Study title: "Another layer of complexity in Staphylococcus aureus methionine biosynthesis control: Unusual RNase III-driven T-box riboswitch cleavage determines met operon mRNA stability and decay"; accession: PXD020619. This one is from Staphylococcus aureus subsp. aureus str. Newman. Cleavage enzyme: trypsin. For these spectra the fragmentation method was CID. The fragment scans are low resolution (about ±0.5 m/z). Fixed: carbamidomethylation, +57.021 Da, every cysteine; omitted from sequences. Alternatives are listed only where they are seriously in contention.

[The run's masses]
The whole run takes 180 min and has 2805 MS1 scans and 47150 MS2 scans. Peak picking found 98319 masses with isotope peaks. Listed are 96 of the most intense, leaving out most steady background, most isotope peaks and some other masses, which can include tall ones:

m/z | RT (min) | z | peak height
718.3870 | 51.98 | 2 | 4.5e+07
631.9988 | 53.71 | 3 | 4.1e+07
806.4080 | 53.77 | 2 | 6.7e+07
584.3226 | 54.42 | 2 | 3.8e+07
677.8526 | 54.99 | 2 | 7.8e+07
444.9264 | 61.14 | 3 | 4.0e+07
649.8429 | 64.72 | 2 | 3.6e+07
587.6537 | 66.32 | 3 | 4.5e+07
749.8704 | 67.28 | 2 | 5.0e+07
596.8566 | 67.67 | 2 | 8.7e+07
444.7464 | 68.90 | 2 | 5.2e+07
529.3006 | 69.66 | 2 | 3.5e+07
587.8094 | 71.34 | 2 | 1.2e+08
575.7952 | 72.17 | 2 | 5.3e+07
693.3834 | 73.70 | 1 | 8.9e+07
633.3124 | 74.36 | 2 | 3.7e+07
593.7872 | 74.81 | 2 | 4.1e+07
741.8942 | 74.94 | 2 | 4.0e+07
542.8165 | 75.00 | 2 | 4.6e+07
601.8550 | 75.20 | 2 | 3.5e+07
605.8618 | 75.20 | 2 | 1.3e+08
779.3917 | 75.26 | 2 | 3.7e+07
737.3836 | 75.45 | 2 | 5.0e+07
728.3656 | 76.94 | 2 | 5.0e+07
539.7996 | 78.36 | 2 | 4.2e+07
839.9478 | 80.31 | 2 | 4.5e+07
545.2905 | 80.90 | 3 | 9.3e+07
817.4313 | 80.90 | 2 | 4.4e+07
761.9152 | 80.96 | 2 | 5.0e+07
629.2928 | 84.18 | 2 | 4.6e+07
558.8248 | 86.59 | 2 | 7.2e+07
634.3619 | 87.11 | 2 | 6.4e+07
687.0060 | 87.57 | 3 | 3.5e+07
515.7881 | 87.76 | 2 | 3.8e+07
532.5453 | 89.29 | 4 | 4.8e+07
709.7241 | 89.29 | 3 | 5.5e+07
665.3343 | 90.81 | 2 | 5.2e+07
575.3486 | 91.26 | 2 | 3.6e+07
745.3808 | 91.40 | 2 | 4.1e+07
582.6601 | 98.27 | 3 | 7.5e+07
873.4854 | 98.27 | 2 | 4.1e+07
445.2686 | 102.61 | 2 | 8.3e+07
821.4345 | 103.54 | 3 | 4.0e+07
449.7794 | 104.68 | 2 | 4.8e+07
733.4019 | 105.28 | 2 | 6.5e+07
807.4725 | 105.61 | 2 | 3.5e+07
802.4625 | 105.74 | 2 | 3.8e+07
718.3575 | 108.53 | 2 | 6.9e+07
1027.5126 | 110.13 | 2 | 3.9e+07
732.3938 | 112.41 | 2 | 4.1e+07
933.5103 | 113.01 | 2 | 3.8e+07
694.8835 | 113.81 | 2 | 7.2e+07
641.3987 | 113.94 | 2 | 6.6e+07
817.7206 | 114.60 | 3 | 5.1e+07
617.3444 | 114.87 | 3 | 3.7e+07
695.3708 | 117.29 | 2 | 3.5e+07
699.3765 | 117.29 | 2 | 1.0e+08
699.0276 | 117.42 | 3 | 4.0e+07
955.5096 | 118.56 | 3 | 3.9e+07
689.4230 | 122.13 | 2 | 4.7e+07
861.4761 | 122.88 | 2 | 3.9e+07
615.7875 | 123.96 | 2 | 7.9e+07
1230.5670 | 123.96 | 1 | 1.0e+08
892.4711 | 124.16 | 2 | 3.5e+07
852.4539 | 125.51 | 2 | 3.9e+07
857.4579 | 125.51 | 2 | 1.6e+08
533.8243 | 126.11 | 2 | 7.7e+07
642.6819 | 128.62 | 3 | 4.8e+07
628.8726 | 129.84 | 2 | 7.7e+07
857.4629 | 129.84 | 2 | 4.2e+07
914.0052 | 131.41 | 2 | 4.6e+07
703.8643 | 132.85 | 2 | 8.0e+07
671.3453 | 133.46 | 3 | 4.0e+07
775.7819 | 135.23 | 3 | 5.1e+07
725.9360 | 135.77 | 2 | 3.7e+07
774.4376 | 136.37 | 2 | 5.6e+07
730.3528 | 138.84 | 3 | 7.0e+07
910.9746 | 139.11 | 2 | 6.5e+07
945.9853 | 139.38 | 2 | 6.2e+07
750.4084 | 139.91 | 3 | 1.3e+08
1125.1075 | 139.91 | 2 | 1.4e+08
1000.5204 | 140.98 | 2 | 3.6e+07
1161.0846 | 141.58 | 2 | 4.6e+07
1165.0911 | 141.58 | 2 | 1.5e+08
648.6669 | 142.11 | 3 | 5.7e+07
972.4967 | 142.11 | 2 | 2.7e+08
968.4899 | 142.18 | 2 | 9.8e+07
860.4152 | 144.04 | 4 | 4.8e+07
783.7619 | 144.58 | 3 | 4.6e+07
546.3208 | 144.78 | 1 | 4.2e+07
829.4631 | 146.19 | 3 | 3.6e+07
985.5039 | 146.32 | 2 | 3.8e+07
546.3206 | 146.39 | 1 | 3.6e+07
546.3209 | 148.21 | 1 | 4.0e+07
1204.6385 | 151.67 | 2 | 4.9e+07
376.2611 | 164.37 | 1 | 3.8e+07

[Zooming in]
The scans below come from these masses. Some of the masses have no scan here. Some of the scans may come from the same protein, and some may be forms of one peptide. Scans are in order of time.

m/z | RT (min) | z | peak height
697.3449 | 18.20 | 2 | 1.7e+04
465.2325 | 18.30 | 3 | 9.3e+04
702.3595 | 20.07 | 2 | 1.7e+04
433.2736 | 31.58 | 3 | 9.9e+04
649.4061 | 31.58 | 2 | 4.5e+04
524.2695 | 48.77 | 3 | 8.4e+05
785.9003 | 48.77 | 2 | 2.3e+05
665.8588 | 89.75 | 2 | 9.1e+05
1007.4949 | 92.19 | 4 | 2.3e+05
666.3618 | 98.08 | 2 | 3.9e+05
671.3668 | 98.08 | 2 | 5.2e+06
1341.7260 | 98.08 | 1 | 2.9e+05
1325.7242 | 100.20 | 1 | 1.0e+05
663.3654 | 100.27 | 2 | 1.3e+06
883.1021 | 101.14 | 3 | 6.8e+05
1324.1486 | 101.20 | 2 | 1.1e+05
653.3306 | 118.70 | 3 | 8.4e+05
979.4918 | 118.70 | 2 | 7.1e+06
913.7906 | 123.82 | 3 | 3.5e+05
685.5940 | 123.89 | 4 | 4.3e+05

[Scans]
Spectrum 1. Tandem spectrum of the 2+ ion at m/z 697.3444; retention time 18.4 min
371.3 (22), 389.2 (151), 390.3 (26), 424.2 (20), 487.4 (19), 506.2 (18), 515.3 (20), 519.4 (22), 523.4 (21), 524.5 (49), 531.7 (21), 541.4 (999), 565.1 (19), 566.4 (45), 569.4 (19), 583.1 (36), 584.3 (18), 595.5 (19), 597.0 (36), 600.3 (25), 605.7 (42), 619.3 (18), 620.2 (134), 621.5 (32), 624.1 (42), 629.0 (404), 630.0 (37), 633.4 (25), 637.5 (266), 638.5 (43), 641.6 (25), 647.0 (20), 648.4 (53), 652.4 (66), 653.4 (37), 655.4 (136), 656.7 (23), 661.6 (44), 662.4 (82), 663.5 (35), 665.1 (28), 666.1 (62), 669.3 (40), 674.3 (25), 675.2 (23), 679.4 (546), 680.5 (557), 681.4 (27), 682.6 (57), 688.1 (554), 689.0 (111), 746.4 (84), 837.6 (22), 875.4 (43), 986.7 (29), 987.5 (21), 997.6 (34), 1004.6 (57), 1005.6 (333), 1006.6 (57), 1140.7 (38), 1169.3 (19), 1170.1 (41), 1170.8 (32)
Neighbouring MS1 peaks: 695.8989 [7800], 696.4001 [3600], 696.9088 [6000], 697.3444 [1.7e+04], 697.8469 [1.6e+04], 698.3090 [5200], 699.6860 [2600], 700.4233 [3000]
Matched peaks: y3 +FGR[+10.0083] at 389.2; y8 at 746.4; y9 +E at 875.4; y10 +E at 1004.6; y11 +K[+8.0142] at 1140.7; b3 +SR[+10.0083]K[+8.0142] at 390.3; b4 +E at 519.4; b5 +E at 648.4; b10 at 1005.6; y3-H2O at 371.3; y6-H2O at 600.3; parent-H2O++ at 688.1; b10 isotope at 1006.6
Ranking:
#1 SR[+10.0083]K[+8.0142]EEGAGGDFGR[+10.0083] (prob. 0.99)
Protein: Cell envelope-related transcriptional attenuator (NWMN_2211, A0A0H3KIE3)

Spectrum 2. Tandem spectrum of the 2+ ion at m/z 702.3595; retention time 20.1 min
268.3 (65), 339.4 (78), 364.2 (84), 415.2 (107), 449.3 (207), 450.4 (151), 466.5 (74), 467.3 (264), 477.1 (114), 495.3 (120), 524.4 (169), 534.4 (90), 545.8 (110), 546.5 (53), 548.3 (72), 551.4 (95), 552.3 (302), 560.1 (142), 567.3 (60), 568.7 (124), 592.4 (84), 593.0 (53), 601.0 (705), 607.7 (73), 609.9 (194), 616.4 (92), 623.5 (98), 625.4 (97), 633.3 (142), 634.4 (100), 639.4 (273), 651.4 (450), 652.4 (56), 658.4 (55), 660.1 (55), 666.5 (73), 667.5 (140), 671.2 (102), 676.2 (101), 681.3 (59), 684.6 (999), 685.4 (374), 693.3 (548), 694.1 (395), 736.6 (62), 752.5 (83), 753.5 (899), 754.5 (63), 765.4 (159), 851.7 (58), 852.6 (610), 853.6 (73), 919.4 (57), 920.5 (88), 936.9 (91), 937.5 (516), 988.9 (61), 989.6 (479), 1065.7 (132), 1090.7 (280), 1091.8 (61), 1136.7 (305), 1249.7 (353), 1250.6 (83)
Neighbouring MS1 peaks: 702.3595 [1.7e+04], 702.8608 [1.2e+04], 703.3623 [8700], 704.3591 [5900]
Matched peaks: y2 +LK[+8.0142] at 268.3; y3 +A at 339.4; y4 +Q at 467.3; y6 +GD at 639.4; y7 +N at 753.5; y8 +V at 852.6; y9 +H at 989.6; y9++ at 495.3; y10 +T at 1090.7; y10++ at 545.8; y11++ +Q at 609.9; b4 at 415.2; b5 +H at 552.3; b6 +V at 651.4; b7 +N at 765.4; b9 +GD at 937.5; b10 +Q at 1065.7; b11 +A at 1136.7; b12 +L at 1249.7; b12++ at 625.4; y7-NH3 at 736.6; b5-H2O at 534.4; b6-H2O at 633.3; b9-H2O at 919.4; b9-NH3 at 920.5; a5 at 524.4; parent-H2O++ at 693.3; b6 isotope at 652.4; y7 isotope at 754.5; y8 isotope at 853.6; y10 isotope at 1091.8; b12 isotope at 1250.6
Ranking:
#1 GQQTHVNGDQALK[+8.0142] (prob. 0.99)
Protein: Cell envelope-related transcriptional attenuator (NWMN_2211, A0A0H3KIE3)

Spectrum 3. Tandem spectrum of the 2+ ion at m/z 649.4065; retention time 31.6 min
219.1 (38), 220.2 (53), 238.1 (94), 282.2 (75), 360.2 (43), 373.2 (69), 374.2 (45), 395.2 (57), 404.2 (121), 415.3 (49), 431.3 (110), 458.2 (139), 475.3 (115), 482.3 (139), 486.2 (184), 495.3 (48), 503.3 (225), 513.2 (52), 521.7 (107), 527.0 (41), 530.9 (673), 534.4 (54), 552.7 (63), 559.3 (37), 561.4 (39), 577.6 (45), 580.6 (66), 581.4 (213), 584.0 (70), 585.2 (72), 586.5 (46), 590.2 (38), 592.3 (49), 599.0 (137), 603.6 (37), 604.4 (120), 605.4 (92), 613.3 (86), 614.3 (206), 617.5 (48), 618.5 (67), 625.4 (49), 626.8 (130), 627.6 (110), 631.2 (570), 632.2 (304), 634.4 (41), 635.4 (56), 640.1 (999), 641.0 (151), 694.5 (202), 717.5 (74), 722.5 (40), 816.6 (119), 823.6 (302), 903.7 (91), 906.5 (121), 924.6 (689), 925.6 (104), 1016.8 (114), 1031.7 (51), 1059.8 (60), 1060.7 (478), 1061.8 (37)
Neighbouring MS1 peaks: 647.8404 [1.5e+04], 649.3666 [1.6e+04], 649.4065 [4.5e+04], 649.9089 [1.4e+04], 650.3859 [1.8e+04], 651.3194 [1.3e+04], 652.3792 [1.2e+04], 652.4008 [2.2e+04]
Matched peaks: y2 +PR[+10.0083] at 282.2; y3 +I at 395.2; y4 +S at 482.3; y5 +V at 581.4; y6 +I at 694.5; y7 +E at 823.6; y8 +T at 924.6; y9 +K[+8.0142] at 1060.7; y9++ at 530.9; y10++ +K[+8.0142] at 599.0; b2 +TK[+8.0142] at 238.1; b4 +K[+8.0142]T at 475.3; b5 +E at 604.4; b6 +I at 717.5; b7 +V at 816.6; b8 +S at 903.7; y8-H2O at 906.5; b2-H2O at 220.2; b4-NH3 at 458.2; b5-H2O at 586.5; parent-H2O++ at 640.1; y8 isotope at 925.6; y9 isotope at 1061.8
Ranking:
#1 TK[+8.0142]K[+8.0142]TEIVSIPR[+10.0083] (prob. 0.99)
Protein: Cell envelope-related transcriptional attenuator (NWMN_2211, A0A0H3KIE3)

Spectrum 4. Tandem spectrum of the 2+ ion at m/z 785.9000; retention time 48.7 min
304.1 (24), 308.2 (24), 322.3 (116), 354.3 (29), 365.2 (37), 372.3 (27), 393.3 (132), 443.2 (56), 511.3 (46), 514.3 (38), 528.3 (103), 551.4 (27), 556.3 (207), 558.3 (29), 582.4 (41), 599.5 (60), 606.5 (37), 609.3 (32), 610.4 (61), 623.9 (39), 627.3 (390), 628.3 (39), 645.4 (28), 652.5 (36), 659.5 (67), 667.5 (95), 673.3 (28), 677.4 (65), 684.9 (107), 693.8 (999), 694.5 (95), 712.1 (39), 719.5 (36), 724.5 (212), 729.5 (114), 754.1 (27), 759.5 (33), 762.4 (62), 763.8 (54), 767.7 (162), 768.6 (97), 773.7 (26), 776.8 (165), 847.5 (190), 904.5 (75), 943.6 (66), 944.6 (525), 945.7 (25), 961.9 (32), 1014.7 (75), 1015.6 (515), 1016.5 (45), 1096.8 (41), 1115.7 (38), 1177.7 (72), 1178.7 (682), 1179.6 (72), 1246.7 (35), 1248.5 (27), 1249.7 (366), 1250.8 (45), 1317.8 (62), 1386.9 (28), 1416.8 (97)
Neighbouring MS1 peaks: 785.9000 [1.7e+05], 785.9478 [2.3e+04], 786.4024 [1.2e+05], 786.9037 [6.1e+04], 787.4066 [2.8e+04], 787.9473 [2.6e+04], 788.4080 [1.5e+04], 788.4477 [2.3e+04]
Matched peaks: y6 at 667.5; y7 +G at 724.5; y9 +YG at 944.6; y10 +A at 1015.6; y11 +Y at 1178.7; y12 +A at 1249.7; y13++ +H at 693.8; y14++ +A at 729.5; b3 +IAH at 322.3; b4 +A at 393.3; b5 +Y at 556.3; b6 +A at 627.3; b8 +YG at 847.5; b9 +G at 904.5; b11 +PN at 1115.7; b12 +M at 1246.7; b13 +A at 1317.8; b14 +V at 1416.8; y3-NH3 at 308.2; a4 at 365.2; a5 at 528.3; a6 at 599.5; parent-H2O++ at 776.8; b6 isotope at 628.3; y9 isotope at 945.7; y10 isotope at 1016.5; y11 isotope at 1179.6; y12 isotope at 1250.8
Ranking:
#1 IAHAYAYGGPNMAVK[+8.0142] (prob. 0.99)
Protein: Cell envelope-related transcriptional attenuator (NWMN_2211, A0A0H3KIE3)

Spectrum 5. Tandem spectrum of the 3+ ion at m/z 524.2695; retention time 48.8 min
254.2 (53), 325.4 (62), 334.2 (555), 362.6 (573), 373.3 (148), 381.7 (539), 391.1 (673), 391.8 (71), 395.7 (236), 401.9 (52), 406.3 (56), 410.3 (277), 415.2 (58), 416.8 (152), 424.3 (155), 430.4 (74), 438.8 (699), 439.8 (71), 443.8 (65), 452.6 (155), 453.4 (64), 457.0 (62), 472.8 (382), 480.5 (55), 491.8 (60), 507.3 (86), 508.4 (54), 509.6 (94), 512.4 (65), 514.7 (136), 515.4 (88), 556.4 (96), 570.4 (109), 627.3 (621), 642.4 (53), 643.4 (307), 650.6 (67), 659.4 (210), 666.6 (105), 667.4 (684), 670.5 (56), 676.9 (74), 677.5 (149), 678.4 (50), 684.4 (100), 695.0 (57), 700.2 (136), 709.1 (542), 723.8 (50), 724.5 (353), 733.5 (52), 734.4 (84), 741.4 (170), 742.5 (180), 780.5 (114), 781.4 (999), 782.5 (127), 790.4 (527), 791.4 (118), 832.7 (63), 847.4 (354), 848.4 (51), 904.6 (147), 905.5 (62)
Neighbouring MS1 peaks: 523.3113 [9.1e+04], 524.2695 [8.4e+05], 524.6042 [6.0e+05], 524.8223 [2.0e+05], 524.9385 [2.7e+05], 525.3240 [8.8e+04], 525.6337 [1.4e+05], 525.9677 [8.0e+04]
The same neutral mass as scan 4, in a different charge state and at about the same time. The peaks in common include that scan's b5, b6, b8, b9, y6 and y7.
Matched peaks: y2 +VK[+8.0142] at 254.2; y3 +A at 325.4; y5 +NM at 570.4; y6 +P at 667.4; y6++ at 334.2; y7 +G at 724.5; y7++ at 362.6; y8 +G at 781.4; y8++ at 391.1; y9++ +Y at 472.8; b5 at 556.4; b6 +A at 627.3; b7 +Y at 790.4; b7++ at 395.7; b8 +G at 847.4; b8++ at 424.3; b9 +G at 904.6; b9++ at 452.6; b13++ at 659.4; b14++ +V at 709.1; b8-H2O++ at 415.2; y8 isotope at 782.5; b7 isotope at 791.4; b8 isotope at 848.4; b9 isotope at 905.5
Ranking:
#1 IAHAYAYGGPNMAVK[+8.0142] (prob. 0.99)
Protein: Cell envelope-related transcriptional attenuator (NWMN_2211, A0A0H3KIE3)

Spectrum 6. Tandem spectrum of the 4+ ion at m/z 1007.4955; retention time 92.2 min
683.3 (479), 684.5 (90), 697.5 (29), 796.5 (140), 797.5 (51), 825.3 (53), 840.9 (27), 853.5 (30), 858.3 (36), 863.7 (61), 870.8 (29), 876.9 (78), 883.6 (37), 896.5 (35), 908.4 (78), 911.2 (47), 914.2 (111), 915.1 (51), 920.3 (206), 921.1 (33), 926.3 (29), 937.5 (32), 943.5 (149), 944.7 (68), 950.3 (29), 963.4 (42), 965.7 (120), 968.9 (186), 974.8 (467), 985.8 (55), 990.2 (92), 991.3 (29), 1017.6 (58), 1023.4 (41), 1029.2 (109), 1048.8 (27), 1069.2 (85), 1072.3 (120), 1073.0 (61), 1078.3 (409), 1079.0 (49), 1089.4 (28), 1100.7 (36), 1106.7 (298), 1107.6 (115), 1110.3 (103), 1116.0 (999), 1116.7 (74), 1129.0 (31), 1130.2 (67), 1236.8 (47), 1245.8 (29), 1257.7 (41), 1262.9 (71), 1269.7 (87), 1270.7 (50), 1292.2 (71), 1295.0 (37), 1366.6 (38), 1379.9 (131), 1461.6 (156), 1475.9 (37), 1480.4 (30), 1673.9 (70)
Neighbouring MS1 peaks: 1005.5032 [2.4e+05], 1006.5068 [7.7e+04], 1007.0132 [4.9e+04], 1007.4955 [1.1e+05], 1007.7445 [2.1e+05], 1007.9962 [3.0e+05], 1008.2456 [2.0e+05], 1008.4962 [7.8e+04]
Matched peaks: y6 at 683.3; y7 +I at 796.5; y8 +F at 943.5; y9 +Y at 1106.7; y10 +Y at 1269.7; b9 at 1017.6; b20++ at 1073.0; b26++ at 1379.9; b26+++ at 920.3; b27++ +Y at 1461.6; b27+++ at 974.8; b28+++ +Y at 1029.2; b29+++ +F at 1078.3; b30+++ +I at 1116.0; y18-H2O++ at 990.2; y6 isotope at 684.5; y7 isotope at 797.5; y8 isotope at 944.7; y9 isotope at 1107.6; y10 isotope at 1270.7
Ranking:
#1 SNYK[+8.0142]DANDTINK[+8.0142]HQLSGQGGIQSDGLYYFIPSEQSK[+8.0142] (prob. 0.90)
Protein: Cell envelope-related transcriptional attenuator (NWMN_2211, A0A0H3KIE3)

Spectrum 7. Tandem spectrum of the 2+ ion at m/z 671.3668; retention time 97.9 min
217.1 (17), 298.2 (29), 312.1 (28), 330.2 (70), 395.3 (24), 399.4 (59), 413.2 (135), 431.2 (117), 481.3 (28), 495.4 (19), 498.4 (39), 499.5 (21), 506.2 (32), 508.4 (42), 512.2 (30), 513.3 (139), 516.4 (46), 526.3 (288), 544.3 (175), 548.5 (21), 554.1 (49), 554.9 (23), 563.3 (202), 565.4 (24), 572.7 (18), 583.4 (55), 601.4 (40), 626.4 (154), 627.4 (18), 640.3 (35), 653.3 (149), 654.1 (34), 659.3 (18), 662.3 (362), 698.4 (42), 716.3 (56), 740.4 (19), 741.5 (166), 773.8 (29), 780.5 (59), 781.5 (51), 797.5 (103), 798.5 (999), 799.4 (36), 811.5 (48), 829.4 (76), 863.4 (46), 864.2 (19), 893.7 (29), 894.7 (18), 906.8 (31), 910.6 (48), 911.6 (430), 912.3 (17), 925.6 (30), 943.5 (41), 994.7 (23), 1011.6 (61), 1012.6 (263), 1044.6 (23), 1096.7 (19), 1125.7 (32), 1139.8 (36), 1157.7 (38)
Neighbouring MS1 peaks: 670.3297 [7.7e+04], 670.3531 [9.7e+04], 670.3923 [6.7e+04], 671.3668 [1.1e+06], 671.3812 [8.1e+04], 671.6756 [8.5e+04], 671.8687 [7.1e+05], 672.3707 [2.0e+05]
Matched peaks: y2 +IR[+10.0083] at 298.2; y3 +T at 399.4; y4 +N at 513.3; y5 +L at 626.4; y6 +D at 741.5; y7 +G at 798.5; y8 +L at 911.6; y9 +T at 1012.6; y10 +L at 1125.7; y10++ at 563.3; b2 +TD at 217.1; b3 +L at 330.2; b4 +T at 431.2; b5 +L at 544.3; b6 +G at 601.4; b7 +D at 716.3; b8 +L at 829.4; b9 +N at 943.5; b10 +T at 1044.6; b11 +I at 1157.7; y4-H2O at 495.4; y7-H2O at 780.5; y9-H2O at 994.7; b3-H2O at 312.1; b4-H2O at 413.2; b5-H2O at 526.3; b6-H2O at 583.4; b7-H2O at 698.4; b8-H2O at 811.5; b9-H2O at 925.6; b11-H2O at 1139.8; a5 at 516.4; parent-H2O++ at 662.3; y5 isotope at 627.4; y7 isotope at 799.4
Ranking:
#1 TDLTLGDLNTIR[+10.0083] (prob. 0.99)
Protein: Cell envelope-related transcriptional attenuator (NWMN_2211, A0A0H3KIE3)

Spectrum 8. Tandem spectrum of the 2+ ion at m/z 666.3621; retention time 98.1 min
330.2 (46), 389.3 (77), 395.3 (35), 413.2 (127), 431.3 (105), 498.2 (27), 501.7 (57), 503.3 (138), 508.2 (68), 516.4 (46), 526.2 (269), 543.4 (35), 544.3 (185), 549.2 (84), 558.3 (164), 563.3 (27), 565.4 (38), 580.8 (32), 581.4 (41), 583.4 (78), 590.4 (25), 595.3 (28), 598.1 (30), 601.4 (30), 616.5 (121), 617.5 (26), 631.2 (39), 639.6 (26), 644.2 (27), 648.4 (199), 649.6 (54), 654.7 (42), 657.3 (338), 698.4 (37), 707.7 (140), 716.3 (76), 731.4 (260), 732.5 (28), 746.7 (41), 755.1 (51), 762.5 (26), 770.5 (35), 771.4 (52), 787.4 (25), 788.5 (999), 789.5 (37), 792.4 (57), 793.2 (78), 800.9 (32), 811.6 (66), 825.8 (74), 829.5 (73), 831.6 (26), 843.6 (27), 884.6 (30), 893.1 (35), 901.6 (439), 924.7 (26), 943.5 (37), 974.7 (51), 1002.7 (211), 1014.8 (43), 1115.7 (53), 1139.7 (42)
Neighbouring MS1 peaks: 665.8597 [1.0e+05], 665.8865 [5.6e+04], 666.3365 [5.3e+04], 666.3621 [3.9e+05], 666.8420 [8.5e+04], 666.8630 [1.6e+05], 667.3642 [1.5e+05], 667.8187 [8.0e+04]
Against scan 7, the neutral mass is about 10.01 Da lighter. Shared peaks include scan 7's b3, b4, b5, b6, b7, b8 and b9. Shifted by that mass: scan 7's y3 to 389.3, y4 to 503.3, y5 to 616.5, y6 to 731.4, y7 to 788.5.
Matched peaks: y3 +TIR at 389.3; y4 +N at 503.3; y5 +L at 616.5; y6 +D at 731.4; y7 +G at 788.5; y8 +L at 901.6; y9 +T at 1002.7; y10 +L at 1115.7; y10++ at 558.3; b3 +TDL at 330.2; b4 +T at 431.3; b5 +L at 544.3; b6 +G at 601.4; b7 +D at 716.3; b8 +L at 829.5; b9 +N at 943.5; y7-H2O at 770.5; y7-NH3 at 771.4; b4-H2O at 413.2; b5-H2O at 526.2; b6-H2O at 583.4; b7-H2O at 698.4; b11-H2O at 1139.7; a5 at 516.4; parent-H2O++ at 657.3; y5 isotope at 617.5; y6 isotope at 732.5; y7 isotope at 789.5
Ranking:
#1 TDLTLGDLNTIR (prob. 0.99)
Protein: Cell envelope-related transcriptional attenuator (NWMN_2211, A0A0H3KIE3)

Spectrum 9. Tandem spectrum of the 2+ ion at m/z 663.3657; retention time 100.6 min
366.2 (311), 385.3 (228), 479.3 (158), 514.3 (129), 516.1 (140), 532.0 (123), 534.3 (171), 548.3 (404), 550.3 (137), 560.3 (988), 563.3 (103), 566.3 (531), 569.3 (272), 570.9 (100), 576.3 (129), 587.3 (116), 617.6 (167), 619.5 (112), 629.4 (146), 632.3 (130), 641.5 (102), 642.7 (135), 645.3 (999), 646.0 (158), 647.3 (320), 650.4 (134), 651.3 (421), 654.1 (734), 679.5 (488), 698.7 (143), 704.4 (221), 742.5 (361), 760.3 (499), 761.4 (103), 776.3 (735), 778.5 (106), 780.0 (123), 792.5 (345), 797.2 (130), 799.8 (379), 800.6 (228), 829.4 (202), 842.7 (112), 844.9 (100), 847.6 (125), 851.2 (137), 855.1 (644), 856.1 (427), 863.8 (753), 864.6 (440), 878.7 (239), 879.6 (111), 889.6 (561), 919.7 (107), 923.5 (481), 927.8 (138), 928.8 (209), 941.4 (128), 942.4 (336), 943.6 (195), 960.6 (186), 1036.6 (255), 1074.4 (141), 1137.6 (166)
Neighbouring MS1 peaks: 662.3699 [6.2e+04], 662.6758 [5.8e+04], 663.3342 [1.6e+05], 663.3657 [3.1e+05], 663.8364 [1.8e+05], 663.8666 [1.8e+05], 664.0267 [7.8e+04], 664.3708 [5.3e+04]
Matched peaks: y3 +NPK[+8.0142] at 366.2; y4 +I at 479.3; y5 +S at 566.3; y6 +L at 679.5; y7 +I at 792.5; y8 +M at 923.5; y9 +I at 1036.6; b5 at 534.3; b6 +I at 647.3; b7 +L at 760.3; b8 +S at 847.6; b9 +I at 960.6; b10 +N at 1074.4; b4-H2O at 385.3; b5-H2O at 516.1; b6-H2O at 629.4; b8-H2O at 829.4; parent-H2O++ at 654.1; b7 isotope at 761.4
Ranking:
#1 SDSIMILSINPK[+8.0142] (prob. 0.99)
Protein: Cell envelope-related transcriptional attenuator (NWMN_2211, A0A0H3KIE3)

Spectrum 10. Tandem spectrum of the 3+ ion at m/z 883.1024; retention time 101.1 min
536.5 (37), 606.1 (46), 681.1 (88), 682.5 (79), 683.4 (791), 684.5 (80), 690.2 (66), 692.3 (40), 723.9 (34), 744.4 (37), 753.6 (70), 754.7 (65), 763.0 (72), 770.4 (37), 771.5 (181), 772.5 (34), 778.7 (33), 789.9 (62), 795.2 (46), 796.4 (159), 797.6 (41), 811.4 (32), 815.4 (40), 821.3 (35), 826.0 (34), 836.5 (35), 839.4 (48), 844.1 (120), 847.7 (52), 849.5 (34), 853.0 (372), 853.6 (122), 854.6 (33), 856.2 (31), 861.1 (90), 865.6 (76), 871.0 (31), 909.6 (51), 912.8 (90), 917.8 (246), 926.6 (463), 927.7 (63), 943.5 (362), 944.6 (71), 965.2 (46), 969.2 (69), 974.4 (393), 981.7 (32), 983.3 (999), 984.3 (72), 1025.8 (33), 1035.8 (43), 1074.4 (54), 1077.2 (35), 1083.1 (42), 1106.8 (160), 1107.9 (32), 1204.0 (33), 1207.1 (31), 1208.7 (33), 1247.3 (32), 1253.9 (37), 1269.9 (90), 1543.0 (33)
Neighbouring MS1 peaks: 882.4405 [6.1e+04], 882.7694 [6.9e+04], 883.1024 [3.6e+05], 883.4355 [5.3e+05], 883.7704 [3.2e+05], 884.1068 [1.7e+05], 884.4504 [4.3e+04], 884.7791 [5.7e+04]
Against scan 6, this peptide measures about 1379.67 Da lighter. Shared peaks include that scan's y6, y7, y8, y9 and y10. Shifted by that mass, divided by the ion's charge: scan 6's b27++ to 771.5 (b15++ here).
Matched peaks: y6 at 683.4; y7 +I at 796.4; y8 +F at 943.5; y9 +Y at 1106.8; y10 +Y at 1269.9; b12 at 1208.7; b15++ +GLY at 771.5; b16++ +Y at 853.0; b17++ +F at 926.6; b18++ +I at 983.3; b14-H2O++ at 681.1; b16-H2O++ at 844.1; b17-H2O++ or b17-NH3++ at 917.8; b18-H2O++ or b18-NH3++ at 974.4; y6 isotope at 684.5; y7 isotope at 797.6; y8 isotope at 944.6; y9 isotope at 1107.9
Ranking:
#1 HQLSGQGGIQSDGLYYFIPSEQSK[+8.0142] (prob. 0.90)
Protein: Cell envelope-related transcriptional attenuator (NWMN_2211, A0A0H3KIE3)

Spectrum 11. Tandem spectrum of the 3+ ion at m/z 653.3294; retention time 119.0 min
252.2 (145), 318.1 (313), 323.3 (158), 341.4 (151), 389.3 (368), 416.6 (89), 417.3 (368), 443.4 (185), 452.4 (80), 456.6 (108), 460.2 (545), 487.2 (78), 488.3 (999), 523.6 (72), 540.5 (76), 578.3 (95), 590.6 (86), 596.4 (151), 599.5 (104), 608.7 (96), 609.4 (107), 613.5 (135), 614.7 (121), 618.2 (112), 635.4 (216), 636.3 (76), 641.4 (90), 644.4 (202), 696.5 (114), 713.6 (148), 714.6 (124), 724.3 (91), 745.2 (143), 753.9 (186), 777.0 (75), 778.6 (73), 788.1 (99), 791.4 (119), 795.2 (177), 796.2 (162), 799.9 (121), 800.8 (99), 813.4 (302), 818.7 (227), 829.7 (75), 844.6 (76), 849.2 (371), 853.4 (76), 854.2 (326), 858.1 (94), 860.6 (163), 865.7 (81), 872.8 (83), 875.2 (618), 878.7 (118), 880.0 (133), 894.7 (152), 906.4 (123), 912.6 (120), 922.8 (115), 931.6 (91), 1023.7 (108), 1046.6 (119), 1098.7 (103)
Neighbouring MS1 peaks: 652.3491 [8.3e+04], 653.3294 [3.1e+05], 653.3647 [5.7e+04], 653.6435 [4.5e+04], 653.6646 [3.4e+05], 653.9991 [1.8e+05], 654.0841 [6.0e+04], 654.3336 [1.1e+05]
Matched peaks: y2 +PK[+8.0142] at 252.2; y3 +A at 323.3; y4 +E at 452.4; y5 +F at 599.5; y6 +N at 713.6; y7 +F at 860.6; y8 +A at 931.6; y9 +D at 1046.6; y16++ at 880.0; b4 at 443.4; b6 +GL at 613.5; b8 +TV at 813.4; b9 +V at 912.6; b11 +DA at 1098.7; b14++ +FNF at 753.9; b15++ +E at 818.7; b16++ +A at 854.2; b6-NH3 at 596.4; b14-H2O++ at 745.2; b7-H2O or y6-NH3 at 696.5
Ranking:
#1 AQENGLTVVDAFNFEAPK[+8.0142] (prob. 0.99)
Protein: Large ribosomal subunit protein uL4 (rplD, A6QJ91)

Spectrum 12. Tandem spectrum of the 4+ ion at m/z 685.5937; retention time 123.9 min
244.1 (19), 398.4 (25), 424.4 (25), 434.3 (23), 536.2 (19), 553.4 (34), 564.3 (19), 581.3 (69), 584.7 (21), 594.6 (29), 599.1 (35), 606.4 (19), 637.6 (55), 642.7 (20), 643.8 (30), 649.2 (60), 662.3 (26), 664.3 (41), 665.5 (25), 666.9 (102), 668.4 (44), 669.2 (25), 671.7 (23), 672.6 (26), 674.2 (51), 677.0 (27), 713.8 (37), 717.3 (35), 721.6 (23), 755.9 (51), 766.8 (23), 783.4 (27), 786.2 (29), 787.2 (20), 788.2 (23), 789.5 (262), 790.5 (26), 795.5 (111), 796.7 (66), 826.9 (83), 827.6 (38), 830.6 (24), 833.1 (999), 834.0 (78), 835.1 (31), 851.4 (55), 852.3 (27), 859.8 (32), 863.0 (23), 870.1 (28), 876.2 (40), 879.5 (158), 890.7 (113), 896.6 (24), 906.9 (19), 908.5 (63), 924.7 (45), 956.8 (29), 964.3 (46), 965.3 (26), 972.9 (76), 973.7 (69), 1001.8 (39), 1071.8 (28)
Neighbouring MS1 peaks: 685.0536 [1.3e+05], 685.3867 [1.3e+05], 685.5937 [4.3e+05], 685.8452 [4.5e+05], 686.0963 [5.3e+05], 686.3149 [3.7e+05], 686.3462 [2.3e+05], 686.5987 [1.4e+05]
Matched peaks: y4 at 424.4; y5 +E at 553.4; y7 +IE at 795.5; y11++ at 666.9; y20+++ at 789.5; y21+++ +M at 833.1; b2 +NE at 244.1; b15++ at 908.5; y6-H2O at 664.3; y21-H2O+++ or b14-NH3++ at 826.9; y7 isotope at 796.7
Ranking:
#1 NEMTDLQSTHK[+8.0142]DFLFEIEEVGIK[+8.0142] (prob. 0.90)
Protein: GTP cyclohydrolase FolE2 (folE2, A6QEL9)

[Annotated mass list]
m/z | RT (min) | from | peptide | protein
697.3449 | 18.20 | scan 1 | SR[+10.0083]K[+8.0142]EEGAGGDFGR[+10.0083] | Cell envelope-related transcriptional attenuator (A0A0H3KIE3)
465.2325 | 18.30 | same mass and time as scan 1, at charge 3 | SR[+10.0083]K[+8.0142]EEGAGGDFGR[+10.0083] | Cell envelope-related transcriptional attenuator (A0A0H3KIE3)
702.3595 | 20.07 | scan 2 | GQQTHVNGDQALK[+8.0142] | Cell envelope-related transcriptional attenuator (A0A0H3KIE3)
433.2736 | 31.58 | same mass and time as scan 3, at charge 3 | TK[+8.0142]K[+8.0142]TEIVSIPR[+10.0083] | Cell envelope-related transcriptional attenuator (A0A0H3KIE3)
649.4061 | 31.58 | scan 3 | TK[+8.0142]K[+8.0142]TEIVSIPR[+10.0083] | Cell envelope-related transcriptional attenuator (A0A0H3KIE3)
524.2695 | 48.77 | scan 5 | IAHAYAYGGPNMAVK[+8.0142] | Cell envelope-related transcriptional attenuator (A0A0H3KIE3)
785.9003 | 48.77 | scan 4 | IAHAYAYGGPNMAVK[+8.0142] | Cell envelope-related transcriptional attenuator (A0A0H3KIE3)
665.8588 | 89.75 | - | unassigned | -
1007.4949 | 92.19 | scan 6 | SNYK[+8.0142]DANDTINK[+8.0142]HQLSGQGGIQSDGLYYFIPSEQSK[+8.0142] | Cell envelope-related transcriptional attenuator (A0A0H3KIE3)
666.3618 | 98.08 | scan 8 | TDLTLGDLNTIR | Cell envelope-related transcriptional attenuator (A0A0H3KIE3)
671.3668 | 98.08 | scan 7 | TDLTLGDLNTIR[+10.0083] | Cell envelope-related transcriptional attenuator (A0A0H3KIE3)
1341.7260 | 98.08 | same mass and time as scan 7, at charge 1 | TDLTLGDLNTIR[+10.0083] | Cell envelope-related transcriptional attenuator (A0A0H3KIE3)
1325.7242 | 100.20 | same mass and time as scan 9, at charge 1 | SDSIMILSINPK[+8.0142] | Cell envelope-related transcriptional attenuator (A0A0H3KIE3)
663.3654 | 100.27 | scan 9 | SDSIMILSINPK[+8.0142] | Cell envelope-related transcriptional attenuator (A0A0H3KIE3)
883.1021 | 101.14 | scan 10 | HQLSGQGGIQSDGLYYFIPSEQSK[+8.0142] | Cell envelope-related transcriptional attenuator (A0A0H3KIE3)
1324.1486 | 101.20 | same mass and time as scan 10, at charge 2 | HQLSGQGGIQSDGLYYFIPSEQSK[+8.0142] | Cell envelope-related transcriptional attenuator (A0A0H3KIE3)
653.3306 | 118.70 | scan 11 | AQENGLTVVDAFNFEAPK[+8.0142] | rplD
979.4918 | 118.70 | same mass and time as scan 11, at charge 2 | AQENGLTVVDAFNFEAPK[+8.0142] | rplD
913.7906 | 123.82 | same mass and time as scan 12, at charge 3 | NEMTDLQSTHK[+8.0142]DFLFEIEEVGIK[+8.0142] | folE2
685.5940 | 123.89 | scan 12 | NEMTDLQSTHK[+8.0142]DFLFEIEEVGIK[+8.0142] | folE2

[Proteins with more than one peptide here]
- Scans 1, 2, 3, 4, 5, 6, 7, 8, 9 and 10: 8 peptides of Cell envelope-related transcriptional attenuator (NWMN_2211, A0A0H3KIE3). These scans cover residues 91-113, 128-142, 191-203, 207-219 and 256-303 of its 315 residues.